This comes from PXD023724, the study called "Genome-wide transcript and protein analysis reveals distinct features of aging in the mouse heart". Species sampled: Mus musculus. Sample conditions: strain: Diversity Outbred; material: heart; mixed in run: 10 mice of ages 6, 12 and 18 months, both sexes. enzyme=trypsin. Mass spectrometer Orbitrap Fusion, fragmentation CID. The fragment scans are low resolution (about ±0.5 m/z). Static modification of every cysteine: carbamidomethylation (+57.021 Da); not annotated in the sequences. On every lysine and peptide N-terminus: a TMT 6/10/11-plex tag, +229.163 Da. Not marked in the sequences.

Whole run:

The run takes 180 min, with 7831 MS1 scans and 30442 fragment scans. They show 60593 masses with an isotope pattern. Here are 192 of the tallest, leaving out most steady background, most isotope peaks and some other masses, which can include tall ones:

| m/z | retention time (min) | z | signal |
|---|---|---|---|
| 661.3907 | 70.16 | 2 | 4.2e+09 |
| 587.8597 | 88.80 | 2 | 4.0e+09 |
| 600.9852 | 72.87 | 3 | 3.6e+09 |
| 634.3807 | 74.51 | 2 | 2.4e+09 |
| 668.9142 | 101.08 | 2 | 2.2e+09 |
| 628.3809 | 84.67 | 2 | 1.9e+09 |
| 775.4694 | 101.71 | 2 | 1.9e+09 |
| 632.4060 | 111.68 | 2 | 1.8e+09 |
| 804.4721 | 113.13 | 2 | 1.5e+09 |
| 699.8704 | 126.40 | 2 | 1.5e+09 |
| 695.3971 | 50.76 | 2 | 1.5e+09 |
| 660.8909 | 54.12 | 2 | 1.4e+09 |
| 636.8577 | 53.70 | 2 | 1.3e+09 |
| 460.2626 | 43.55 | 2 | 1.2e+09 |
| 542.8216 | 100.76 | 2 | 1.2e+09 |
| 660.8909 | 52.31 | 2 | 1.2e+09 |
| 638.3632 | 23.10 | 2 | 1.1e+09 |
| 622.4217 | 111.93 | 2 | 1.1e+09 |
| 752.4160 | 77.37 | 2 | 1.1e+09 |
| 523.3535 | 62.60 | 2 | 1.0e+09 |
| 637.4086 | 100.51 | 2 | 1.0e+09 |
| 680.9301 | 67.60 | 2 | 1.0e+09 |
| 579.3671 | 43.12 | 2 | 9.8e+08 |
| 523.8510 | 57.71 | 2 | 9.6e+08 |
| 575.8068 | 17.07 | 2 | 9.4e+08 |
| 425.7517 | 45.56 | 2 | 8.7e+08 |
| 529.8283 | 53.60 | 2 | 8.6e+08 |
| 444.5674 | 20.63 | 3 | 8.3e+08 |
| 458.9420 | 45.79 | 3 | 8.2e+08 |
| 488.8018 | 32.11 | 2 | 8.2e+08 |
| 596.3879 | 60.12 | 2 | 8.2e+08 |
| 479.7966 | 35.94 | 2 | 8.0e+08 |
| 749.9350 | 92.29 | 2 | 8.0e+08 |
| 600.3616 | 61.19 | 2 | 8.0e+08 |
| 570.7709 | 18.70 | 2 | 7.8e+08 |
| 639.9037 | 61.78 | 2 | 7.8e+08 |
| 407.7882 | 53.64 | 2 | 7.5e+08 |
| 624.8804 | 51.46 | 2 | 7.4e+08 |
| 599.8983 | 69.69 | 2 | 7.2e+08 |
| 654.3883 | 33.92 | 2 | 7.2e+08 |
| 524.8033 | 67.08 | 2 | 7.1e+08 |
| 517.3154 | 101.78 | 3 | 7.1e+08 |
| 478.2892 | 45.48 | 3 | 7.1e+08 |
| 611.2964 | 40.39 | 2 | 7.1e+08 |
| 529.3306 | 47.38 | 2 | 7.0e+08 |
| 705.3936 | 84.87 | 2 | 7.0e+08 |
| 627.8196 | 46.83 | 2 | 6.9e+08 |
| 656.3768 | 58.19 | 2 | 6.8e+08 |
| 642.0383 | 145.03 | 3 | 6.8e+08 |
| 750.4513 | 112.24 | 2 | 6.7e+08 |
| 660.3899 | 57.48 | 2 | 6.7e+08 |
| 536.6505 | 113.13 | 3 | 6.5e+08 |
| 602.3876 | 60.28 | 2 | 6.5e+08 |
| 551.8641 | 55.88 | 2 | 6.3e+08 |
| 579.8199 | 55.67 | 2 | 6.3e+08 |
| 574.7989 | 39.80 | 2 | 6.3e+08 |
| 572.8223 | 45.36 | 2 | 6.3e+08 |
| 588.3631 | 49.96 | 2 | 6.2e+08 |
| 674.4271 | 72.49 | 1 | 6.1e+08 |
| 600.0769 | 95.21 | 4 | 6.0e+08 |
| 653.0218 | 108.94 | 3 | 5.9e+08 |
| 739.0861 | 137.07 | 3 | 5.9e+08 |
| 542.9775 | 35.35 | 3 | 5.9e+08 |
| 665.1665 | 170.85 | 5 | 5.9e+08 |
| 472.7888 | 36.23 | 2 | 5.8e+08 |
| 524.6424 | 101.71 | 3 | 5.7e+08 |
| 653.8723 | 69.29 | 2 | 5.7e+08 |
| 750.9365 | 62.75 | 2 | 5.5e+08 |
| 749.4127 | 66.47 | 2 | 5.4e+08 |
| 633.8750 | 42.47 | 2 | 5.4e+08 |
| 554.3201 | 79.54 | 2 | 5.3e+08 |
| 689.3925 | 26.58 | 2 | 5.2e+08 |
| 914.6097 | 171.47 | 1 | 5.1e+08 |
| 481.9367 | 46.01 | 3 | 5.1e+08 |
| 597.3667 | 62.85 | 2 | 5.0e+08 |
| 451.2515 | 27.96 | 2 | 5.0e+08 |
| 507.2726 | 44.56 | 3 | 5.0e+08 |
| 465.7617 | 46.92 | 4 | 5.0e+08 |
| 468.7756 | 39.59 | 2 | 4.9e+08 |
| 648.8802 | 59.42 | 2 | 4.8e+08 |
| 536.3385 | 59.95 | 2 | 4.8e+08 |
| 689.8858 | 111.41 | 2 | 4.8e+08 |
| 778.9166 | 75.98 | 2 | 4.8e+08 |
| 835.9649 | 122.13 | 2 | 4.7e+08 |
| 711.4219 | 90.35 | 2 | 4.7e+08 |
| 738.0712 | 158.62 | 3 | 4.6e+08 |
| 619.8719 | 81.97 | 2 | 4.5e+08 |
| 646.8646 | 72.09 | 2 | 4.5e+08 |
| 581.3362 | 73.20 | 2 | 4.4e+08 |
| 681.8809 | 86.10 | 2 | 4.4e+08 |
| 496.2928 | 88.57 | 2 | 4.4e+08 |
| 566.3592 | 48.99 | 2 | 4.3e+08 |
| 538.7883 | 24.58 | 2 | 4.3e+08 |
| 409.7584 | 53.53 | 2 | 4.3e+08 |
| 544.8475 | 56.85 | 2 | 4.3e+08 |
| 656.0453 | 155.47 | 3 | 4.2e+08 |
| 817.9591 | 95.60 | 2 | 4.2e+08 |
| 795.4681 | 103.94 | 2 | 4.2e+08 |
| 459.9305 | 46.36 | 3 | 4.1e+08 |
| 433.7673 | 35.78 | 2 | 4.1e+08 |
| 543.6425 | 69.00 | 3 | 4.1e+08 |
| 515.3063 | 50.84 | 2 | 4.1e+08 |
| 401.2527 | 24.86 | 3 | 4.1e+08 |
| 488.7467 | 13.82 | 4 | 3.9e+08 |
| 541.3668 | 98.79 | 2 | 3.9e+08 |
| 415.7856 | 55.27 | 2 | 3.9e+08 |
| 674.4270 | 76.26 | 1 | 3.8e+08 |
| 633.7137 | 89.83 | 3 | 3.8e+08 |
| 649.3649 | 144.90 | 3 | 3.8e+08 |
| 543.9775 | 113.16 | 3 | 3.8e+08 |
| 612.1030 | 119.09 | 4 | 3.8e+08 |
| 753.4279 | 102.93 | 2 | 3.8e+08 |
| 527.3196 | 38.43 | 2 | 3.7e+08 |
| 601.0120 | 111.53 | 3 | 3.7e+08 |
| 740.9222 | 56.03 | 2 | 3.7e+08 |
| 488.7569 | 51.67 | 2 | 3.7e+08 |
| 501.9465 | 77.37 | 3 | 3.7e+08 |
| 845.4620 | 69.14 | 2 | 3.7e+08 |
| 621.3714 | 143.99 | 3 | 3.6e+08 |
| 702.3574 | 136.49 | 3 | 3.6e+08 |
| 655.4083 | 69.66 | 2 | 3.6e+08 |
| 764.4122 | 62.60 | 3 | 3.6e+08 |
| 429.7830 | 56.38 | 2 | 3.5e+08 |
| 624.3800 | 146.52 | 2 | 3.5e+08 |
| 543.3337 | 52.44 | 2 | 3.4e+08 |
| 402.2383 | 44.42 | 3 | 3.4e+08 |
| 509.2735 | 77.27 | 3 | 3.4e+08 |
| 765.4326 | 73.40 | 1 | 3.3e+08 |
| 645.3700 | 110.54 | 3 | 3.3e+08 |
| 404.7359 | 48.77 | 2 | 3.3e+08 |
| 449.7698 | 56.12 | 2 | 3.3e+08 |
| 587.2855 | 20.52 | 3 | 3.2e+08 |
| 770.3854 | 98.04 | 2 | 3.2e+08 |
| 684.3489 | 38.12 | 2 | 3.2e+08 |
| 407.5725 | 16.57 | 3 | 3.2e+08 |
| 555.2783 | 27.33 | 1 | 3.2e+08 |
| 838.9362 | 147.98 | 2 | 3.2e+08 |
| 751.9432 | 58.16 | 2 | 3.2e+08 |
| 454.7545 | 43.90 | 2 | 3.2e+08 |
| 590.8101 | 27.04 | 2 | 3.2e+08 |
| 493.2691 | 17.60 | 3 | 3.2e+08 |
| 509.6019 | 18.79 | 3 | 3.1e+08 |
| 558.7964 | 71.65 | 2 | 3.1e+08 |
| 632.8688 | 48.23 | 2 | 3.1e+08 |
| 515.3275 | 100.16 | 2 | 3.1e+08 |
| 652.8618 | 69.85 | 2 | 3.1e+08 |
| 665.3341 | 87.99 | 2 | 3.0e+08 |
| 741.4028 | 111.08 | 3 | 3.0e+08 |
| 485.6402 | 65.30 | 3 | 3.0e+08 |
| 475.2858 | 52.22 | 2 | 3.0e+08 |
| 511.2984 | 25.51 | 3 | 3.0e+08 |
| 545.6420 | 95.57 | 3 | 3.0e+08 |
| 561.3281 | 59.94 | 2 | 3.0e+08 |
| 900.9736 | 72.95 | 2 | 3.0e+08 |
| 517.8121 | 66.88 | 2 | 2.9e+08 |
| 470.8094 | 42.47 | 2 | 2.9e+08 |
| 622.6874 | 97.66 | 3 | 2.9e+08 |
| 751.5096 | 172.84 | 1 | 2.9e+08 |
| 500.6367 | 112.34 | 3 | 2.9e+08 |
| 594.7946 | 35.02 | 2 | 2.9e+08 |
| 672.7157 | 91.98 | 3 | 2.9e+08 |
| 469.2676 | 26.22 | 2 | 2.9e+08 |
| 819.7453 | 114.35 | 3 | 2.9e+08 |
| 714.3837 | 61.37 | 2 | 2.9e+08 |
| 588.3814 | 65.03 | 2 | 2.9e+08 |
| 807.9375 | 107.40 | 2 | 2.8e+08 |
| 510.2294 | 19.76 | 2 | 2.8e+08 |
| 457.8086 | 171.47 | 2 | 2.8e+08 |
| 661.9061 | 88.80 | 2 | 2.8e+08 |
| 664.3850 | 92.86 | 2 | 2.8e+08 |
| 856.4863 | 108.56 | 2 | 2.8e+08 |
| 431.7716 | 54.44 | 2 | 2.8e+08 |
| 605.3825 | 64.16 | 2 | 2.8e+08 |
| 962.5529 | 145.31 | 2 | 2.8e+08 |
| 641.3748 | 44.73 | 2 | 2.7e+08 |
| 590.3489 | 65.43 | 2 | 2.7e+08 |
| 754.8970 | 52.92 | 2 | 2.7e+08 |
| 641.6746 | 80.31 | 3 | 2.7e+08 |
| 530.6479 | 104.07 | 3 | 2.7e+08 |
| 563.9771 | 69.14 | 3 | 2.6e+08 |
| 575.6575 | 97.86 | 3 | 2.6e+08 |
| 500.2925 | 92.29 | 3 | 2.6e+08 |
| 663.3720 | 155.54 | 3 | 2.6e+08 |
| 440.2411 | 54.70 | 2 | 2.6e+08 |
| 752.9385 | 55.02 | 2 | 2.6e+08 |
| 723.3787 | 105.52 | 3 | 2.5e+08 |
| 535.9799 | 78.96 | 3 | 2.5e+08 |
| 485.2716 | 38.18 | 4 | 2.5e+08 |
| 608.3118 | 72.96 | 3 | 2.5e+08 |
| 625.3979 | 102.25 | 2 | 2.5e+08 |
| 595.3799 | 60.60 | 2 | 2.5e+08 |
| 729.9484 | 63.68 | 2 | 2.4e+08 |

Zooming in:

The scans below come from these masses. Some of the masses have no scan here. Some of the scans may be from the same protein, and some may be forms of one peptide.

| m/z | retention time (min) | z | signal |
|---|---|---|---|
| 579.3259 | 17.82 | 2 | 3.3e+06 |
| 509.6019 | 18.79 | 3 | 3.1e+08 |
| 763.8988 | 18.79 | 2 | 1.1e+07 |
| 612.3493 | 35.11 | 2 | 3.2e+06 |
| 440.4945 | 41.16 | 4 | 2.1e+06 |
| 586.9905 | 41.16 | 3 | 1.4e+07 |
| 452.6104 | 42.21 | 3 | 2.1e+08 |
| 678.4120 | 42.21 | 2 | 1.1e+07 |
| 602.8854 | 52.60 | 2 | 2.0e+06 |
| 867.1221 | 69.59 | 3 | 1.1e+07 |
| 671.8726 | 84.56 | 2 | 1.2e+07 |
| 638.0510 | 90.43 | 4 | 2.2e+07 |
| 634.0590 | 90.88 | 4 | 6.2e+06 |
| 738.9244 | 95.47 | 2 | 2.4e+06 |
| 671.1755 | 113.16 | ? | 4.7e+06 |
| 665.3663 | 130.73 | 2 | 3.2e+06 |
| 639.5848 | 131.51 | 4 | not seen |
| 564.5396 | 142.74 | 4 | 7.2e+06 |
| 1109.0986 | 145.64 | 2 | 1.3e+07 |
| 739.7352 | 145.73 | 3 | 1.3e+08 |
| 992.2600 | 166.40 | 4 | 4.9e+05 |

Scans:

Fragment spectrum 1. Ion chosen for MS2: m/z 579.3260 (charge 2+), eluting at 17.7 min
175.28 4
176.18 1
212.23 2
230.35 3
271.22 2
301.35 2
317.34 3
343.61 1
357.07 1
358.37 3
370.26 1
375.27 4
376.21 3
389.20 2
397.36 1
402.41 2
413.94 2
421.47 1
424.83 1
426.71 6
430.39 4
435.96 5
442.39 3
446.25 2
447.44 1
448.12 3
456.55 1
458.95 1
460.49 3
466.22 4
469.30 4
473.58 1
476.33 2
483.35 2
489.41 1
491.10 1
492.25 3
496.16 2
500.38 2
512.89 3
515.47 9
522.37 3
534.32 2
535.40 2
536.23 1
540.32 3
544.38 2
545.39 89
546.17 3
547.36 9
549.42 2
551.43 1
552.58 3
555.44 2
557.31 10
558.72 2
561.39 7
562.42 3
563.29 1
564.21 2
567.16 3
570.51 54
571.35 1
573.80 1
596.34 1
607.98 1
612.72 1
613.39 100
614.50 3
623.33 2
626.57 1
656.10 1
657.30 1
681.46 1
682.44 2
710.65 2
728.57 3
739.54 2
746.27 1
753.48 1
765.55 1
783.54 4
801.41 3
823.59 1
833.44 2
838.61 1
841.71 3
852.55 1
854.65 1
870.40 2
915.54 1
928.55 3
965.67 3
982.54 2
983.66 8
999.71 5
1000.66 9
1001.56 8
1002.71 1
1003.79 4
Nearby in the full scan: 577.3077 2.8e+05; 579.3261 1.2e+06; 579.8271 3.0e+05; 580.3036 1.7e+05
Peptide matches:
1) SLDHTSIR (0.99)
Source protein: Cytochrome c1, heme protein, mitochondrial (Cyc1, Q9D0M3)
Explained peaks:
175.28 → y1
317.34 → b1
358.37 → y3-NH3
375.27 → y3
430.39 → b2
476.33 → y4
545.39 → b3
570.51 → precursor-H2O^2
613.39 → y5
614.50 → y5 isotope
728.57 → y6
783.54 → b5
965.67 → b7-H2O
983.66 → b7

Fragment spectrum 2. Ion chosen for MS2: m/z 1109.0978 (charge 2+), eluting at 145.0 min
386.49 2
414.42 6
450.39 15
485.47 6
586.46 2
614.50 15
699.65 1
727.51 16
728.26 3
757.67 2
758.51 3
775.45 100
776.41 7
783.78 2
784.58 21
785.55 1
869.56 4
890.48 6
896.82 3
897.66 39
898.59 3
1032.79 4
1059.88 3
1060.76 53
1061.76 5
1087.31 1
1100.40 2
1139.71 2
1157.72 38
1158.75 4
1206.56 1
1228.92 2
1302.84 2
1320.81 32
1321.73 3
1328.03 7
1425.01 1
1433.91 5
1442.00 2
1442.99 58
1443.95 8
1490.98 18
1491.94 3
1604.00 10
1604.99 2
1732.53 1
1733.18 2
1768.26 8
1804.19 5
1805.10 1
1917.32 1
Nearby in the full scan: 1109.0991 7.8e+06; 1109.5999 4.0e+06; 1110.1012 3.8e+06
Peptide matches:
1) AIAELGIYPAVDPLDSTSR (0.99)
Source protein: ATP synthase F(1) complex catalytic subunit beta, mitochondrial (Atp5f1b, P56480)
Explained peaks:
386.49 → a2
414.42 → b2
450.39 → y4
485.47 → b3
614.50 → b4
699.65 → a5
727.51 → b5
758.51 → y7-NH3
775.45 → y7
776.41 → y7 isotope
784.58 → b6
785.55 → b6 isotope
869.56 → a7
890.48 → y8
897.66 → b7
898.59 → b7 isotope
1032.79 → a8
1060.76 → b8
1061.76 → b8 isotope
1100.40 → precursor-H2O^2
1157.72 → y11
1158.75 → y11 isotope
1228.92 → b10
1302.84 → y12-H2O
1320.81 → y12
1321.73 → y12 isotope
1328.03 → b11
1425.01 → b12-H2O
1433.91 → y13
1442.99 → b12
1443.95 → b12 isotope
1490.98 → y14
1491.94 → y14 isotope
1604.00 → y15
1604.99 → y15 isotope
1733.18 → y16
1768.26 → b15
1804.19 → y17
1805.10 → y17 isotope

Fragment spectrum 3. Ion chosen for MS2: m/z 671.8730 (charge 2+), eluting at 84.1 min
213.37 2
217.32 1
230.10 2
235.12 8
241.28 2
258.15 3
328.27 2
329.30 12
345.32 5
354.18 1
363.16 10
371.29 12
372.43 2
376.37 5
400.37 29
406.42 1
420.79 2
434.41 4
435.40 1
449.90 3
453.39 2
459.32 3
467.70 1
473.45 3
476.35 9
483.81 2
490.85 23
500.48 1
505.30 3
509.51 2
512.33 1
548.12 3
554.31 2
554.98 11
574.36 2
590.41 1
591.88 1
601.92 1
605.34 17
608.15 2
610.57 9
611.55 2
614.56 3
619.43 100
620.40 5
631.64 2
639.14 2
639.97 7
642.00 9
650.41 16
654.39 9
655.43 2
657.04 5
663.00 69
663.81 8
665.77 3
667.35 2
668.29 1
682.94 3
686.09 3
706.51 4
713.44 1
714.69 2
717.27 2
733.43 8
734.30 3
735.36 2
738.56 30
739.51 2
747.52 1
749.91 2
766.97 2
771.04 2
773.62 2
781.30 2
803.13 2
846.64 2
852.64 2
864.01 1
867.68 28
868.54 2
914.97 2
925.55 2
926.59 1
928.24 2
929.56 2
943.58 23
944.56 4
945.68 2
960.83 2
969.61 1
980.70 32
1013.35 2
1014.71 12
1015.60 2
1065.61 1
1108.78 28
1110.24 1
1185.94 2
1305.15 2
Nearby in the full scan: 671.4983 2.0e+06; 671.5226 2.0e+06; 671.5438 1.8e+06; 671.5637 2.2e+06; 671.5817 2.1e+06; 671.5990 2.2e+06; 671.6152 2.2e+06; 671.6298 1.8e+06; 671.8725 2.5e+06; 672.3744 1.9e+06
Peptide matches:
1) VAPLGAELQES (0.99)
Source protein: Apolipoprotein A-I (Apoa1, Q00623)
Explained peaks:
235.12 → y2
329.30 → b1
345.32 → y3-H2O
363.16 → y3
400.37 → b2
459.32 → y4-NH3
476.35 → y4
605.34 → y5
610.57 → b4
611.55 → b4 isotope
663.00 → precursor-H2O^2
733.43 → y7
734.30 → y7 isotope
738.56 → b6
739.51 → b6 isotope
867.68 → b7
868.54 → b7 isotope
925.55 → y9-H2O
943.58 → y9
944.56 → y9 isotope
980.70 → b8
1014.71 → y10
1015.60 → y10 isotope
1108.78 → b9

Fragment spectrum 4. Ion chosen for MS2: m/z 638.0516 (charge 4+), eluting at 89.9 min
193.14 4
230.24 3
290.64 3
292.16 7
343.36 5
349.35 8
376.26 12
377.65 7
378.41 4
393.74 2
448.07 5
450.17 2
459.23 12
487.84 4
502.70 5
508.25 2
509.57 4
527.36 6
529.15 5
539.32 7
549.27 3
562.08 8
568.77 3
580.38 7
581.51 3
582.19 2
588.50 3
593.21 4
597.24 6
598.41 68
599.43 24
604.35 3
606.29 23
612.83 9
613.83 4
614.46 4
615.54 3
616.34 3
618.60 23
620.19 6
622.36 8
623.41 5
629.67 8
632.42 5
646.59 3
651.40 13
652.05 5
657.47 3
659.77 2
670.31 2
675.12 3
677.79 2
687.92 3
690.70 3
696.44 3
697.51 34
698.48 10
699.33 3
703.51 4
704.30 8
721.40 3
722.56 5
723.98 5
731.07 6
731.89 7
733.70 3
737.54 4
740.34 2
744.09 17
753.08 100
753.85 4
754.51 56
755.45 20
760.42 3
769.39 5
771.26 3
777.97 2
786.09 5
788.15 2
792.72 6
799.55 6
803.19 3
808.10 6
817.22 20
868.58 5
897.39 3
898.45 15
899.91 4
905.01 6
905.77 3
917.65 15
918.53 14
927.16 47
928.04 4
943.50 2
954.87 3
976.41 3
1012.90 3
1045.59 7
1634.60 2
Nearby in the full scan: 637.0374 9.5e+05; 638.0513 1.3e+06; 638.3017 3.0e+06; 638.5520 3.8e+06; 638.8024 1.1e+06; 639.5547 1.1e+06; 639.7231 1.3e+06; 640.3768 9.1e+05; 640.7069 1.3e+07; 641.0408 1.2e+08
Peptide matches:
1) IPSAVGYQPTLATDM(ox)GTMQER and a calcium ion in place of two protons (+37.947 Da), position not fixed by the fragments (0.85)
Source protein: ATP synthase F(1) complex catalytic subunit beta, mitochondrial (Atp5f1b, P56480)
Explained peaks:
343.36 → b1
349.35 → b5^2
459.23 → b7^2
527.36 → b3
580.38 → b4-H2O
581.51 → b4-H2O isotope
597.24 → y10^2
598.41 → b4
599.43 → b4 isotope
622.36 → b10^2
697.51 → b5
698.48 → b5 isotope
721.40 → y6
744.09 → y13-H2O^2
753.08 → y13^2
754.51 → b6
755.45 → b6 isotope
817.22 → y14^2
898.45 → y15^2
917.65 → b7
927.16 → y16^2
943.50 → b16^2
976.41 → y17^2
1045.59 → b8

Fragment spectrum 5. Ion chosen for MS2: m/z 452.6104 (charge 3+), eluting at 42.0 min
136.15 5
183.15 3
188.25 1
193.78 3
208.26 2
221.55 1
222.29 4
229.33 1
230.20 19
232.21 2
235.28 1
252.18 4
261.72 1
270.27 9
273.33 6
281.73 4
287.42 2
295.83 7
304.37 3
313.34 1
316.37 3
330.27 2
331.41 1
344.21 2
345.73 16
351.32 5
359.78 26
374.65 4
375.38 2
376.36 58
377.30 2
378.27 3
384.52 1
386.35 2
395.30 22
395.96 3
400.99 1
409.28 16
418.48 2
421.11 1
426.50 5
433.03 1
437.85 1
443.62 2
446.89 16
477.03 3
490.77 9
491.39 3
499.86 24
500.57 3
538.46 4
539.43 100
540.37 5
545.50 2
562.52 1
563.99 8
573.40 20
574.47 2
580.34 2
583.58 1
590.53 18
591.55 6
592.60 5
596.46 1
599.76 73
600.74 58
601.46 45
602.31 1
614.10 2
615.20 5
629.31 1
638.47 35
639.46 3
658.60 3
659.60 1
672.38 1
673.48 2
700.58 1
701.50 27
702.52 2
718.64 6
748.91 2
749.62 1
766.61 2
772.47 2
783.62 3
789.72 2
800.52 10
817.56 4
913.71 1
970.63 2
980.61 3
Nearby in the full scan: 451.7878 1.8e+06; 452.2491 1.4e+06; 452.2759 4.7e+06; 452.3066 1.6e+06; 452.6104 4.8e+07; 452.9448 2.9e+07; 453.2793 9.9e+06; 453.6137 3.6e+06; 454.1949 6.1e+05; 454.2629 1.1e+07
Peptide matches:
1) RGFQVYK (0.99)
Source protein: Cytochrome c1, heme protein, mitochondrial (Cyc1, Q9D0M3)
Explained peaks:
136.15 → Imm-Y
193.78 → b1^2
222.29 → b2^2
270.27 → y2^2
295.83 → b3^2
359.78 → b4^2
376.36 → y1
377.30 → y1 isotope
409.28 → b5^2
446.89 → precursor-H2O^3
490.77 → b6^2
539.43 → y2
540.37 → y2 isotope
573.40 → b3-NH3
574.47 → b3-NH3 isotope
590.53 → b3
591.55 → b3 isotope
638.47 → y3
639.46 → y3 isotope
701.50 → b4-NH3
702.52 → b4-NH3 isotope
718.64 → b4
766.61 → y4
800.52 → b5-NH3
817.56 → b5
980.61 → b6

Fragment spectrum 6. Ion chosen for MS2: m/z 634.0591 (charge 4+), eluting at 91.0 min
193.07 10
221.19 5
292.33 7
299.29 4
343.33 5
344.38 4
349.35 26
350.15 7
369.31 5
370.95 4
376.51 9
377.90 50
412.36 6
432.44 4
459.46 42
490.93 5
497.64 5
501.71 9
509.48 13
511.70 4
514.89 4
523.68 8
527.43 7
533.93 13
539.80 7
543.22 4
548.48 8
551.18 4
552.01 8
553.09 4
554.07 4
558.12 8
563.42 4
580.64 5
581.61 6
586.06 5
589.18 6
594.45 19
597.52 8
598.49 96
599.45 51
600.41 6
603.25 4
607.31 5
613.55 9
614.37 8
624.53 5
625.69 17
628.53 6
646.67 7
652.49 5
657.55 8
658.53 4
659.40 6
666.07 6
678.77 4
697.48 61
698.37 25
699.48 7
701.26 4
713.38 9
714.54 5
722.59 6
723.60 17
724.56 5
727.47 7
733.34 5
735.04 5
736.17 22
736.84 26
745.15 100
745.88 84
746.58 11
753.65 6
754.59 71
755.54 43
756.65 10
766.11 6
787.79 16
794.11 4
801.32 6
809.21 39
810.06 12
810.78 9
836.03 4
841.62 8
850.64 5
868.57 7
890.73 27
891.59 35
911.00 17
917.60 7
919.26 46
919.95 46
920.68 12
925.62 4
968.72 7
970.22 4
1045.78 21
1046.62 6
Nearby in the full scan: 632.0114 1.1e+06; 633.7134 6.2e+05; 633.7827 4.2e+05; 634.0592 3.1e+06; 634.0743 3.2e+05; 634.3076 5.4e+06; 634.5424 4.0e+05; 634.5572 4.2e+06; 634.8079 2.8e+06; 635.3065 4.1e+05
Compared with scan 4, this peptide measures about 15.97 Da lighter. Recurring here: scan 4's b1, b3, b4, b5, b6, b7 and b8. Shifted by that mass, divided by the ion's charge: scan 4's y13^2 to 745.15, y14^2 to 809.21, y15^2 to 890.73, y16^2 to 919.26.
Peptide matches:
1) IPSAVGYQPTLATDMGTM(ox)QER + a sodium ion in place of a proton (+21.982 Da) (site open) (0.80)
2) IPSAVGYQPTLATDM(ox)GTMQER, carrying a sodium ion in place of a proton (+21.982 Da) at an undetermined site (0.05)
Source protein: ATP synthase F(1) complex catalytic subunit beta, mitochondrial (Atp5f1b, P56480)
Explained peaks, assuming the first:
343.33 → b1
412.36 → a2
432.44 → y3
509.48 → b3-H2O
527.43 → b3
598.49 → b4
613.55 → b10-H2O^2
697.48 → b5
698.37 → b5 isotope
736.17 → y13-H2O^2
745.15 → y13^2
754.59 → b6
755.54 → b6 isotope
809.21 → y14^2
868.57 → y7
890.73 → y15^2
917.60 → b7
919.26 → y16^2
1045.78 → b8
1046.62 → b8 isotope

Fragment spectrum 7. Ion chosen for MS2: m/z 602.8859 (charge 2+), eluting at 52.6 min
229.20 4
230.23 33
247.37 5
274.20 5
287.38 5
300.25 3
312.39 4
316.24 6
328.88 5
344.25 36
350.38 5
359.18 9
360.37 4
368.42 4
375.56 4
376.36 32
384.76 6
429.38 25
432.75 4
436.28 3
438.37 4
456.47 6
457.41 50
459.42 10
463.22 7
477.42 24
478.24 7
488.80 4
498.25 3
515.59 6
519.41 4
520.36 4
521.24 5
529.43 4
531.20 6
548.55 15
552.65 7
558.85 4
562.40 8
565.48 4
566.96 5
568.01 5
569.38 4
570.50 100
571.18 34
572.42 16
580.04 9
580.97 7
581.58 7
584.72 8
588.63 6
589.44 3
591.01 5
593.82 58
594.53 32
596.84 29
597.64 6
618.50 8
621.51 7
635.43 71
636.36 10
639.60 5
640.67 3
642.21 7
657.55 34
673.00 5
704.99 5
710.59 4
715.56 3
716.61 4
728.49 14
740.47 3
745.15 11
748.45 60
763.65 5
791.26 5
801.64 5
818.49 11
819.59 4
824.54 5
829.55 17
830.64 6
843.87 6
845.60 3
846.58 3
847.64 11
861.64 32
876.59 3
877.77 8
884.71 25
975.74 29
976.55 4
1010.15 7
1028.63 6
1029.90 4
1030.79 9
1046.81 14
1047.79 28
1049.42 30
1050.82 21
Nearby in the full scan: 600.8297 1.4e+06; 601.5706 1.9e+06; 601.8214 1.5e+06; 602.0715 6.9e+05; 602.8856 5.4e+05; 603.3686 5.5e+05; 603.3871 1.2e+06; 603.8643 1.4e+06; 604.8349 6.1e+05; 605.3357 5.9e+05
Peptide matches:
1) NLISATK (0.99)
Source protein: Rho GTPase-activating protein 10 (Arhgap10, Q6Y5D8)
Explained peaks:
316.24 → a1
344.25 → b1
376.36 → y1
429.38 → a2
457.41 → b2
459.42 → y2-H2O
477.42 → y2
478.24 → y2 isotope
548.55 → y3
570.50 → b3
593.82 → precursor-H2O^2
635.43 → y4
636.36 → y4 isotope
657.55 → b4
710.59 → b5-H2O
728.49 → b5
748.45 → y5
829.55 → b6
830.64 → b6 isotope
861.64 → y6

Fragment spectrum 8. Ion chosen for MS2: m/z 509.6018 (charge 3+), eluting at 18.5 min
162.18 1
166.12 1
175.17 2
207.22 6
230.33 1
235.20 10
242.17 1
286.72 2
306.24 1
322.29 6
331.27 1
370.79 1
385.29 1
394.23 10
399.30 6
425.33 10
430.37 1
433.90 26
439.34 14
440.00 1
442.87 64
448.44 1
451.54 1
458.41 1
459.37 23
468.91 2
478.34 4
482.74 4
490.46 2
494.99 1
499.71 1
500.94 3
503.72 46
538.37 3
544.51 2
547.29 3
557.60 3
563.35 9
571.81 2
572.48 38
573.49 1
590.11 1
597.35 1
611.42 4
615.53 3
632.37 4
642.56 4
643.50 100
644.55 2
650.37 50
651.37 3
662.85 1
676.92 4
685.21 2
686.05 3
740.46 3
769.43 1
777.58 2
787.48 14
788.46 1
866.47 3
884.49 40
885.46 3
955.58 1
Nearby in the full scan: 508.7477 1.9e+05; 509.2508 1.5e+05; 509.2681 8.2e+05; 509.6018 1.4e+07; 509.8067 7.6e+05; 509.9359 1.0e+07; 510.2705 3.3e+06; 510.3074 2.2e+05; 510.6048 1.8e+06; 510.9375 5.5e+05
Peptide matches:
1) TQLAPHSEQMR (0.99)
Source protein: Apolipoprotein A-I (Apoa1, Q00623)
Explained peaks:
394.23 → y6^2
433.90 → y7-H2O^2
439.34 → b6^2
442.87 → y7^2
459.37 → b2
478.34 → y8^2
503.72 → precursor-H2O^3
538.37 → b8-H2O^2
547.29 → b8^2
563.35 → y4
572.48 → b3
573.49 → b3 isotope
611.42 → b9^2
615.53 → a4
632.37 → y5-H2O
643.50 → b4
644.55 → b4 isotope
650.37 → y5
651.37 → y5 isotope
676.92 → b10^2
740.46 → b5
787.48 → y6
788.46 → y6 isotope
866.47 → y7-H2O
884.49 → y7
885.46 → y7 isotope

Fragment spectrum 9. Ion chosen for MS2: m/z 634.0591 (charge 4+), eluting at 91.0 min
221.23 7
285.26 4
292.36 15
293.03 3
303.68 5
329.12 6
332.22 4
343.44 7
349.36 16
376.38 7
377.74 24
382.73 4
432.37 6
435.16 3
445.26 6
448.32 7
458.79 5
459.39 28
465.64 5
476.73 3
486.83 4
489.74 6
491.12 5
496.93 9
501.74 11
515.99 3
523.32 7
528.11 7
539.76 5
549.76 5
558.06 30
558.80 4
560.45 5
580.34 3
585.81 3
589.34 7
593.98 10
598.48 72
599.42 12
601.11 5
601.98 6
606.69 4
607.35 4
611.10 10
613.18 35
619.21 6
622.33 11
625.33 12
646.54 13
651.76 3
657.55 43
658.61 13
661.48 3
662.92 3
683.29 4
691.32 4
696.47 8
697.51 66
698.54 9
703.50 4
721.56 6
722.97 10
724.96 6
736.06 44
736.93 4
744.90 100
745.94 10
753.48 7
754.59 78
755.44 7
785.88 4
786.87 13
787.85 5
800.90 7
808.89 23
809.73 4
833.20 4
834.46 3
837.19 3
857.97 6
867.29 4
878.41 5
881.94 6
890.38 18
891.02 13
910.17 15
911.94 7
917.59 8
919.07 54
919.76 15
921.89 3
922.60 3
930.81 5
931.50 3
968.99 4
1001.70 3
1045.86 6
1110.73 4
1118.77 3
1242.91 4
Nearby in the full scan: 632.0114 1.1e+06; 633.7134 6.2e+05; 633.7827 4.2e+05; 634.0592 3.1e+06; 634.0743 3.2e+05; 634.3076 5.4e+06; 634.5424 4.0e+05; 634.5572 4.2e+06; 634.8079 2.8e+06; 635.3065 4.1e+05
Relative to scan 4, the neutral mass is about 15.97 Da lighter. The peaks in common include scan 4's b1, b4, b5, b5^2, b6, b7, b7^2 and b10^2. Moved by the same mass, divided by the ion's charge: scan 4's y10^2 to 589.34, y13^2 to 744.90, y14^2 to 808.89, y15^2 to 890.38, y16^2 to 919.07.
Peptide matches:
1) IPSAVGYQPTLATDM(ox)GTMQER, carrying a sodium ion in place of a proton (+21.982 Da) at an undetermined site (0.80)
2) IPSAVGYQPTLATDMGTM(ox)QER, carrying a sodium ion in place of a proton (+21.982 Da) at an undetermined site (0.10)
Source protein: ATP synthase F(1) complex catalytic subunit beta, mitochondrial (Atp5f1b, P56480)
Explained peaks, assuming the first:
343.44 → b1
349.36 → b5^2
432.37 → y3
459.39 → b7^2
589.34 → y10^2
598.48 → b4
599.42 → b4 isotope
622.33 → b10^2
696.47 → y12^2
697.51 → b5
698.54 → b5 isotope
736.06 → y13-H2O^2
744.90 → y13^2
754.59 → b6
755.44 → b6 isotope
808.89 → y14^2
890.38 → y15^2
910.17 → y16-H2O^2
917.59 → b7
919.07 → y16^2

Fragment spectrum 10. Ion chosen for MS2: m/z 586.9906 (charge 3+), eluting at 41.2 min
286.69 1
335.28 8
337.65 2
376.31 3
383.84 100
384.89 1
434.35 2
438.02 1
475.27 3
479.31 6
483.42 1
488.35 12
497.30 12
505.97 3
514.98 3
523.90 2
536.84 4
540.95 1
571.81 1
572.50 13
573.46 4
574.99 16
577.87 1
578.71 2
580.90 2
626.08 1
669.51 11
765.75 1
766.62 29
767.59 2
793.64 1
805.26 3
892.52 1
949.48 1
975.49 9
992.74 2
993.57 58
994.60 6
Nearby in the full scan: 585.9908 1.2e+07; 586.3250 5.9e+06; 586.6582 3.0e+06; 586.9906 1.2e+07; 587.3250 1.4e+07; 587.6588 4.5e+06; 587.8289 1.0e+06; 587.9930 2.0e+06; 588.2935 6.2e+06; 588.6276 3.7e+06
Peptide matches:
1) SHGYMSTPPPVK (0.99)
Source protein: Protein FAM210A (Fam210a, Q8BGY7)
Explained peaks:
335.28 → y4^2
376.31 → y1
383.84 → y5^2
475.27 → y2
488.35 → b7-H2O^2
497.30 → b7^2
536.84 → b8-H2O^2
572.50 → y3
573.46 → y3 isotope
669.51 → y4
766.62 → y5
767.59 → y5 isotope
805.26 → b5
892.52 → b6
975.49 → b7-H2O
993.57 → b7
994.60 → b7 isotope

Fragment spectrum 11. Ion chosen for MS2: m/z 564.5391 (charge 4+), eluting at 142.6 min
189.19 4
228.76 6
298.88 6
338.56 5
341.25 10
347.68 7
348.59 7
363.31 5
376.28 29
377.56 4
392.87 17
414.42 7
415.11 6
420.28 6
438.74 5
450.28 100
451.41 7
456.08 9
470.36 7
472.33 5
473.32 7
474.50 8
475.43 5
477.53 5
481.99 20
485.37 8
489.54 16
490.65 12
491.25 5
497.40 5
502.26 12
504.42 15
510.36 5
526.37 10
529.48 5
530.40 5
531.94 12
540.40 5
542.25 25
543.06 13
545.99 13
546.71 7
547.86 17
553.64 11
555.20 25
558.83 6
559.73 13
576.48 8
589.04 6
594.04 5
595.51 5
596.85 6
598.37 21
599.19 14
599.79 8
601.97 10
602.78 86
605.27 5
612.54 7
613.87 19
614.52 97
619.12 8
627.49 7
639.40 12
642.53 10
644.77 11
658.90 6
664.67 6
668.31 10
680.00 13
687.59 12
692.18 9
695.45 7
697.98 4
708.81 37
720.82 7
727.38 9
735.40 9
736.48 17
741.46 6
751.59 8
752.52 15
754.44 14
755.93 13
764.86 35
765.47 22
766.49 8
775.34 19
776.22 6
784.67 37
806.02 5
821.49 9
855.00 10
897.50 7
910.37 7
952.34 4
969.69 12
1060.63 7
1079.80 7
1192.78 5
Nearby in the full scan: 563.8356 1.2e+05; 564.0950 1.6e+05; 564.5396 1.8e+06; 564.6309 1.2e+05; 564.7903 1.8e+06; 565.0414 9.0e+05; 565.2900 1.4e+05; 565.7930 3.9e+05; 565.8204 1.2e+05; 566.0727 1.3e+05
Against scan 2, this peptide measures about 37.95 Da heavier. Recurring here: scan 2's b2, b3, b4, b6, b7, b8 and y4.
Peptide matches:
1) AIAELGIYPAVDPLDSTSR with a calcium ion in place of two protons (+37.947 Da) (unlocalised) (0.90)
Source protein: ATP synthase F(1) complex catalytic subunit beta, mitochondrial (Atp5f1b, P56480)
Explained peaks:
363.31 → y3
414.42 → b2
450.28 → y4
451.41 → y4 isotope
485.37 → b3
598.37 → y11^2
614.52 → b4
664.67 → b11^2
680.00 → y12^2
727.38 → b5 or y13-H2O^2
736.48 → y13^2
764.86 → y14^2
784.67 → b6
821.49 → y15^2
897.50 → b7
1060.63 → b8

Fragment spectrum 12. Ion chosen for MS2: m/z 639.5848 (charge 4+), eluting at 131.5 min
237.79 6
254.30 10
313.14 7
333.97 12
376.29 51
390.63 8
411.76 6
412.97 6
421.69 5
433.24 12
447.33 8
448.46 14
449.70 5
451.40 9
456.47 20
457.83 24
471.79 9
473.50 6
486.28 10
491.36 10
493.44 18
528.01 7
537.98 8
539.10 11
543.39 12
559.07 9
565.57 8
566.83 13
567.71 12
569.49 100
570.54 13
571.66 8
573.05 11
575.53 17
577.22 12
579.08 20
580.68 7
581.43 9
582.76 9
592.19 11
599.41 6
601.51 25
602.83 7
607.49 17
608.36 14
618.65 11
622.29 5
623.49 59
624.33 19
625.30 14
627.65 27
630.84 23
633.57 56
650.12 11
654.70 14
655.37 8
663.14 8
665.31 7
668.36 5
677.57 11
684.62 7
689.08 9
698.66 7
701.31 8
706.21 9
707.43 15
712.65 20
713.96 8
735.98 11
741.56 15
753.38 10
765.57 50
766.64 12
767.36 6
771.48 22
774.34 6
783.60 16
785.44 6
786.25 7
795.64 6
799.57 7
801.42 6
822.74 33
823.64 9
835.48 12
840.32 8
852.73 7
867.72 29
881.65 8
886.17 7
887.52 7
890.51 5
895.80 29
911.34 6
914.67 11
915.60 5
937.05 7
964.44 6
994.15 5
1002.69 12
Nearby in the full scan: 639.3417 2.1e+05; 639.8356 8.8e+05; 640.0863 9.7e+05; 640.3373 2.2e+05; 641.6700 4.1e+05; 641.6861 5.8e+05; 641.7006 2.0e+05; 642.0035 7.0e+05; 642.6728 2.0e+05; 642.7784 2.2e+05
Peptide matches: unknown

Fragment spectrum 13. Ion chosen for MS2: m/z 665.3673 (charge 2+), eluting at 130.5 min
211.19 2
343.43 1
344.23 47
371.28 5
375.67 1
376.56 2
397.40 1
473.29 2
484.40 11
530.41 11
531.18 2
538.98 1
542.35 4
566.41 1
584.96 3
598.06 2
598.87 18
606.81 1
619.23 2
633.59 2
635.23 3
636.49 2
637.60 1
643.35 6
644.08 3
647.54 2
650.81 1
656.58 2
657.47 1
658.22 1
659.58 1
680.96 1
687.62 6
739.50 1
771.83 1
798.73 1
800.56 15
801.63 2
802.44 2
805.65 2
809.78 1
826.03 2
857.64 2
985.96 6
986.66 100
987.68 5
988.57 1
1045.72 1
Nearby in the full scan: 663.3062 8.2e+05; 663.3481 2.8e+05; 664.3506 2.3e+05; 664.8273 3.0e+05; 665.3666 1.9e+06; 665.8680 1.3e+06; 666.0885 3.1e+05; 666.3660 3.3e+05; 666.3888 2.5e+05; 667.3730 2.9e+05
Peptide matches:
1) IMNVIGEPID (0.99)
Source protein: ATP synthase F(1) complex catalytic subunit beta, mitochondrial (Atp5f1b, P56480)
Explained peaks:
344.23 → y3
473.29 → y4
530.41 → y5
643.35 → y6
687.62 → b4
800.56 → b5
801.63 → b5 isotope
857.64 → b6
986.66 → b7

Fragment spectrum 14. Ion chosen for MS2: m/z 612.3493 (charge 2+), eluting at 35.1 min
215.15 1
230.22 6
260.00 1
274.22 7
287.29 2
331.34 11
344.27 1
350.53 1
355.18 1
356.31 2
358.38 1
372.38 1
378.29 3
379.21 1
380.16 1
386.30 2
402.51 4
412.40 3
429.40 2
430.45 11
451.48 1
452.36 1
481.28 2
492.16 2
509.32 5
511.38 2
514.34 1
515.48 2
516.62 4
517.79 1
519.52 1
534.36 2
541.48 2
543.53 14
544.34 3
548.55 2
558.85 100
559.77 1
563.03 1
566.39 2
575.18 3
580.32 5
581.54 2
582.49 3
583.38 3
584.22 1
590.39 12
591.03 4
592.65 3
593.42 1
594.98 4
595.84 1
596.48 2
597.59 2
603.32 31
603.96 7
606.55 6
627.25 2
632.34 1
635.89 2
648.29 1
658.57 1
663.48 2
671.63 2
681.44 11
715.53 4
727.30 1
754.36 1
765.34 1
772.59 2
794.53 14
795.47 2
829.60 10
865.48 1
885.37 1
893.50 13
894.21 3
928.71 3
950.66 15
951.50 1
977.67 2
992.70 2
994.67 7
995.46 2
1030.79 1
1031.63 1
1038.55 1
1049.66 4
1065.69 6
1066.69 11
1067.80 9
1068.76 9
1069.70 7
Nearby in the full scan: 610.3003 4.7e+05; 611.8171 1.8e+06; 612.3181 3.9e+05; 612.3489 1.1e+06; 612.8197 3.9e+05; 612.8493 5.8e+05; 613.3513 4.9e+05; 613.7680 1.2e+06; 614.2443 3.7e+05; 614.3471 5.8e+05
Peptide matches:
1) TVIATGGYGR (0.99)
Source protein: Succinate dehydrogenase [ubiquinone] flavoprotein subunit, mitochondrial (Sdha, Q8K2B3)
Explained peaks:
331.34 → b1
378.29 → y3-NH3
402.51 → a2
412.40 → b2-H2O
430.45 → b2
509.32 → y5
515.48 → a3
543.53 → b3
544.34 → b3 isotope
596.48 → b4-H2O
603.32 → precursor-H2O^2
681.44 → y7
715.53 → b5
794.53 → y8
795.47 → y8 isotope
829.60 → b7
893.50 → y9
992.70 → b8
1049.66 → b9

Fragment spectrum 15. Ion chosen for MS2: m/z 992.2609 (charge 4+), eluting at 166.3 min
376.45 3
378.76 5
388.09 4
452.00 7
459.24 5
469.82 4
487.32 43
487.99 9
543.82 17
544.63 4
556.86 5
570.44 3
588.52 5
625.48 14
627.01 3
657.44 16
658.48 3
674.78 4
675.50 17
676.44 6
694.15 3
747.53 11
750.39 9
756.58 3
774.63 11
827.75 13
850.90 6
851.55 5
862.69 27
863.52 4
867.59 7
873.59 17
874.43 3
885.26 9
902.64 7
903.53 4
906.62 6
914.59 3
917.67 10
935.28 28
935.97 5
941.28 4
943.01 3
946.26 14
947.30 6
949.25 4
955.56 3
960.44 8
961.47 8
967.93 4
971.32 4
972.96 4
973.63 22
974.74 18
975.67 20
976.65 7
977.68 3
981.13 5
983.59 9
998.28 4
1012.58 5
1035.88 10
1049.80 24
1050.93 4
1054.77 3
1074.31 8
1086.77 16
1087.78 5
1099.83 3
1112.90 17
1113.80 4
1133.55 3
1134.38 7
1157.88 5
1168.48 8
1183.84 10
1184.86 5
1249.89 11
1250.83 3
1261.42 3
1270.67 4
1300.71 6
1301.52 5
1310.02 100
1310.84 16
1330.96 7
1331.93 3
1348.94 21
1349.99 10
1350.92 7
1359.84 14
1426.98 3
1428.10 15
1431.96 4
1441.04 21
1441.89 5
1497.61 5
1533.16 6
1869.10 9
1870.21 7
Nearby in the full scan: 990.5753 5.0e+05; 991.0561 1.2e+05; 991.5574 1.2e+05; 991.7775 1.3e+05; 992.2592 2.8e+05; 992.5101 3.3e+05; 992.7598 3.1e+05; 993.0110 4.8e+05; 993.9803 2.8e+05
Peptide matches:
1) GSITSVQAIYVPADDLTDPAPATTFAHLDATTVLSR + a sodium ion in place of a proton (+21.982 Da) (site open) (0.90)
Source protein: ATP synthase F(1) complex catalytic subunit beta, mitochondrial (Atp5f1b, P56480)
Explained peaks:
487.32 → b3
570.44 → b4-H2O
588.52 → b4
625.48 → b10^2
657.44 → b5-H2O
675.50 → b5
747.53 → y7
756.58 → b6-H2O
774.63 → b6
862.69 → y8
863.52 → y8 isotope
873.59 → y25^3
885.26 → b15^2
902.64 → b7
903.53 → b7 isotope
935.28 → y18^2
973.63 → b8
975.67 → y9
976.65 → y9 isotope
1049.80 → b18^2
1086.77 → b9
1087.78 → b9 isotope
1099.83 → y21^2
1112.90 → y10
1113.80 → y10 isotope
1168.48 → y22^2
1183.84 → y11
1184.86 → y11 isotope
1249.89 → b10
1250.83 → b10 isotope
1261.42 → y24^2
1310.02 → y25^2
1348.94 → b11
1349.99 → b11 isotope
1428.10 → b26^2
1441.04 → y27^2
1497.61 → y28^2
1869.10 → y18
1870.21 → y18 isotope

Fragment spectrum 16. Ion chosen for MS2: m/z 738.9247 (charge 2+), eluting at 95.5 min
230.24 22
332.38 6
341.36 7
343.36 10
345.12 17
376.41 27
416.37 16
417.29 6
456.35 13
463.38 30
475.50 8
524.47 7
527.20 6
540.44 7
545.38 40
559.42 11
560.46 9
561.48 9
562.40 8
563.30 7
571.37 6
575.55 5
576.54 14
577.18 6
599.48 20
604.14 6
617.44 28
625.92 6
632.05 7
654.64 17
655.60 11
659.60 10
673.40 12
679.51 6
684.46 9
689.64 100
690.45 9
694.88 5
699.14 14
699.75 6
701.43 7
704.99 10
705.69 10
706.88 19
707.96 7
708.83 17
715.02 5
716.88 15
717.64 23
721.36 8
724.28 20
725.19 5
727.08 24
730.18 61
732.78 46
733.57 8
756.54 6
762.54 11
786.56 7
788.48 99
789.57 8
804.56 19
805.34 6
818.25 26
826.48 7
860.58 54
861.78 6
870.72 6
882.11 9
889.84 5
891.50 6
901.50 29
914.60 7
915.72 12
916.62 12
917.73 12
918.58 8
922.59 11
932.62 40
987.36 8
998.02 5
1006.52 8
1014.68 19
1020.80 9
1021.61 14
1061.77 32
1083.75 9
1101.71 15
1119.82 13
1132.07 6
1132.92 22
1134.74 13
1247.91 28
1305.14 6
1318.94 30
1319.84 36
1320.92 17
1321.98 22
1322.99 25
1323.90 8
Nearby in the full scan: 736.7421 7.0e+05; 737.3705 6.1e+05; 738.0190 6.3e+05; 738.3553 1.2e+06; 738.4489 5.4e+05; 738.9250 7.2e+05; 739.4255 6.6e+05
Peptide matches:
1) WEQDILSK (0.99)
Source protein: Protein FAM210A (Fam210a, Q8BGY7)
Explained peaks:
376.41 → y1
416.37 → b1
417.29 → b1 isotope
463.38 → y2
545.38 → b2
559.42 → y3-NH3
576.54 → y3
673.40 → b3
689.64 → y4
690.45 → y4 isotope
730.18 → precursor-H2O^2
786.56 → y5-H2O
788.48 → b4
789.57 → b4 isotope
804.56 → y5
901.50 → b5
914.60 → y6-H2O
932.62 → y6
1014.68 → b6
1061.77 → y7
1101.71 → b7

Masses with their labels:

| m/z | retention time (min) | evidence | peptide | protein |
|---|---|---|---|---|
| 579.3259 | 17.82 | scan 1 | SLDHTSIR | Cyc1 |
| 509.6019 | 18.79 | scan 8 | TQLAPHSEQMR | Apoa1 |
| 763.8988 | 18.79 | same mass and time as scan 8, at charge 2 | TQLAPHSEQMR | Apoa1 |
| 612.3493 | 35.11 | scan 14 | TVIATGGYGR | Sdha |
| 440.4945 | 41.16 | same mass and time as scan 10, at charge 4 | SHGYMSTPPPVK | Fam210a |
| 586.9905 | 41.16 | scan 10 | SHGYMSTPPPVK | Fam210a |
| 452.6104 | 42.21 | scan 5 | RGFQVYK | Cyc1 |
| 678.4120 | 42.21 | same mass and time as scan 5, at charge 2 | RGFQVYK | Cyc1 |
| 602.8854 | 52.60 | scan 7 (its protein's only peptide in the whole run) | NLISATK | Arhgap10 (rests on one peptide) |
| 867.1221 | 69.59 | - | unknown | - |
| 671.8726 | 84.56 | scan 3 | VAPLGAELQES | Apoa1 |
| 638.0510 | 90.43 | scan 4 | IPSAVGYQPTLATDM(ox)GTMQER, carrying a calcium ion in place of two protons (+37.947 Da) at an undetermined site | Atp5f1b |
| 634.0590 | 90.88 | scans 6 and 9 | IPSAVGYQPTLATDMGTM(ox)QER plus a sodium ion in place of a proton (+21.982 Da), site not determined (site uncertain) | Atp5f1b |
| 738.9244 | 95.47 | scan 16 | WEQDILSK | Fam210a |
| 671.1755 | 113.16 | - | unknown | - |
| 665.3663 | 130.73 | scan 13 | IMNVIGEPID | Atp5f1b |
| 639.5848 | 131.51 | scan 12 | unknown | - |
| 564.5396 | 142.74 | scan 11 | AIAELGIYPAVDPLDSTSR plus a calcium ion in place of two protons (+37.947 Da), site not determined | Atp5f1b |
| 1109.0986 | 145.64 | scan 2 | AIAELGIYPAVDPLDSTSR | Atp5f1b |
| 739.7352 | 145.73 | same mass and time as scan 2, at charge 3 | AIAELGIYPAVDPLDSTSR | Atp5f1b |
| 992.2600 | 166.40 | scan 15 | GSITSVQAIYVPADDLTDPAPATTFAHLDATTVLSR and a sodium ion in place of a proton (+21.982 Da), position not fixed by the fragments | Atp5f1b |

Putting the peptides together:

- Scans 1 and 5: 2 peptides of Cytochrome c1, heme protein, mitochondrial (Cyc1, Q9D0M3). These scans cover residues 104-118 of its 325 residues.
- Scans 2, 4, 6, 9, 11, 13 and 15: 4 peptides of ATP synthase F(1) complex catalytic subunit beta, mitochondrial (Atp5f1b, P56480). These scans cover residues 144-153, 325-345 and 352-406 of its 529 residues.
- Scans 3 and 8: 2 peptides of Apolipoprotein A-I (Apoa1, Q00623). These scans cover residues 142-152 and 184-194 of its 264 residues.
- Scans 10 and 16: 2 peptides of Protein FAM210A (Fam210a, Q8BGY7). These scans cover residues 86-93 and 219-230 of its 273 residues.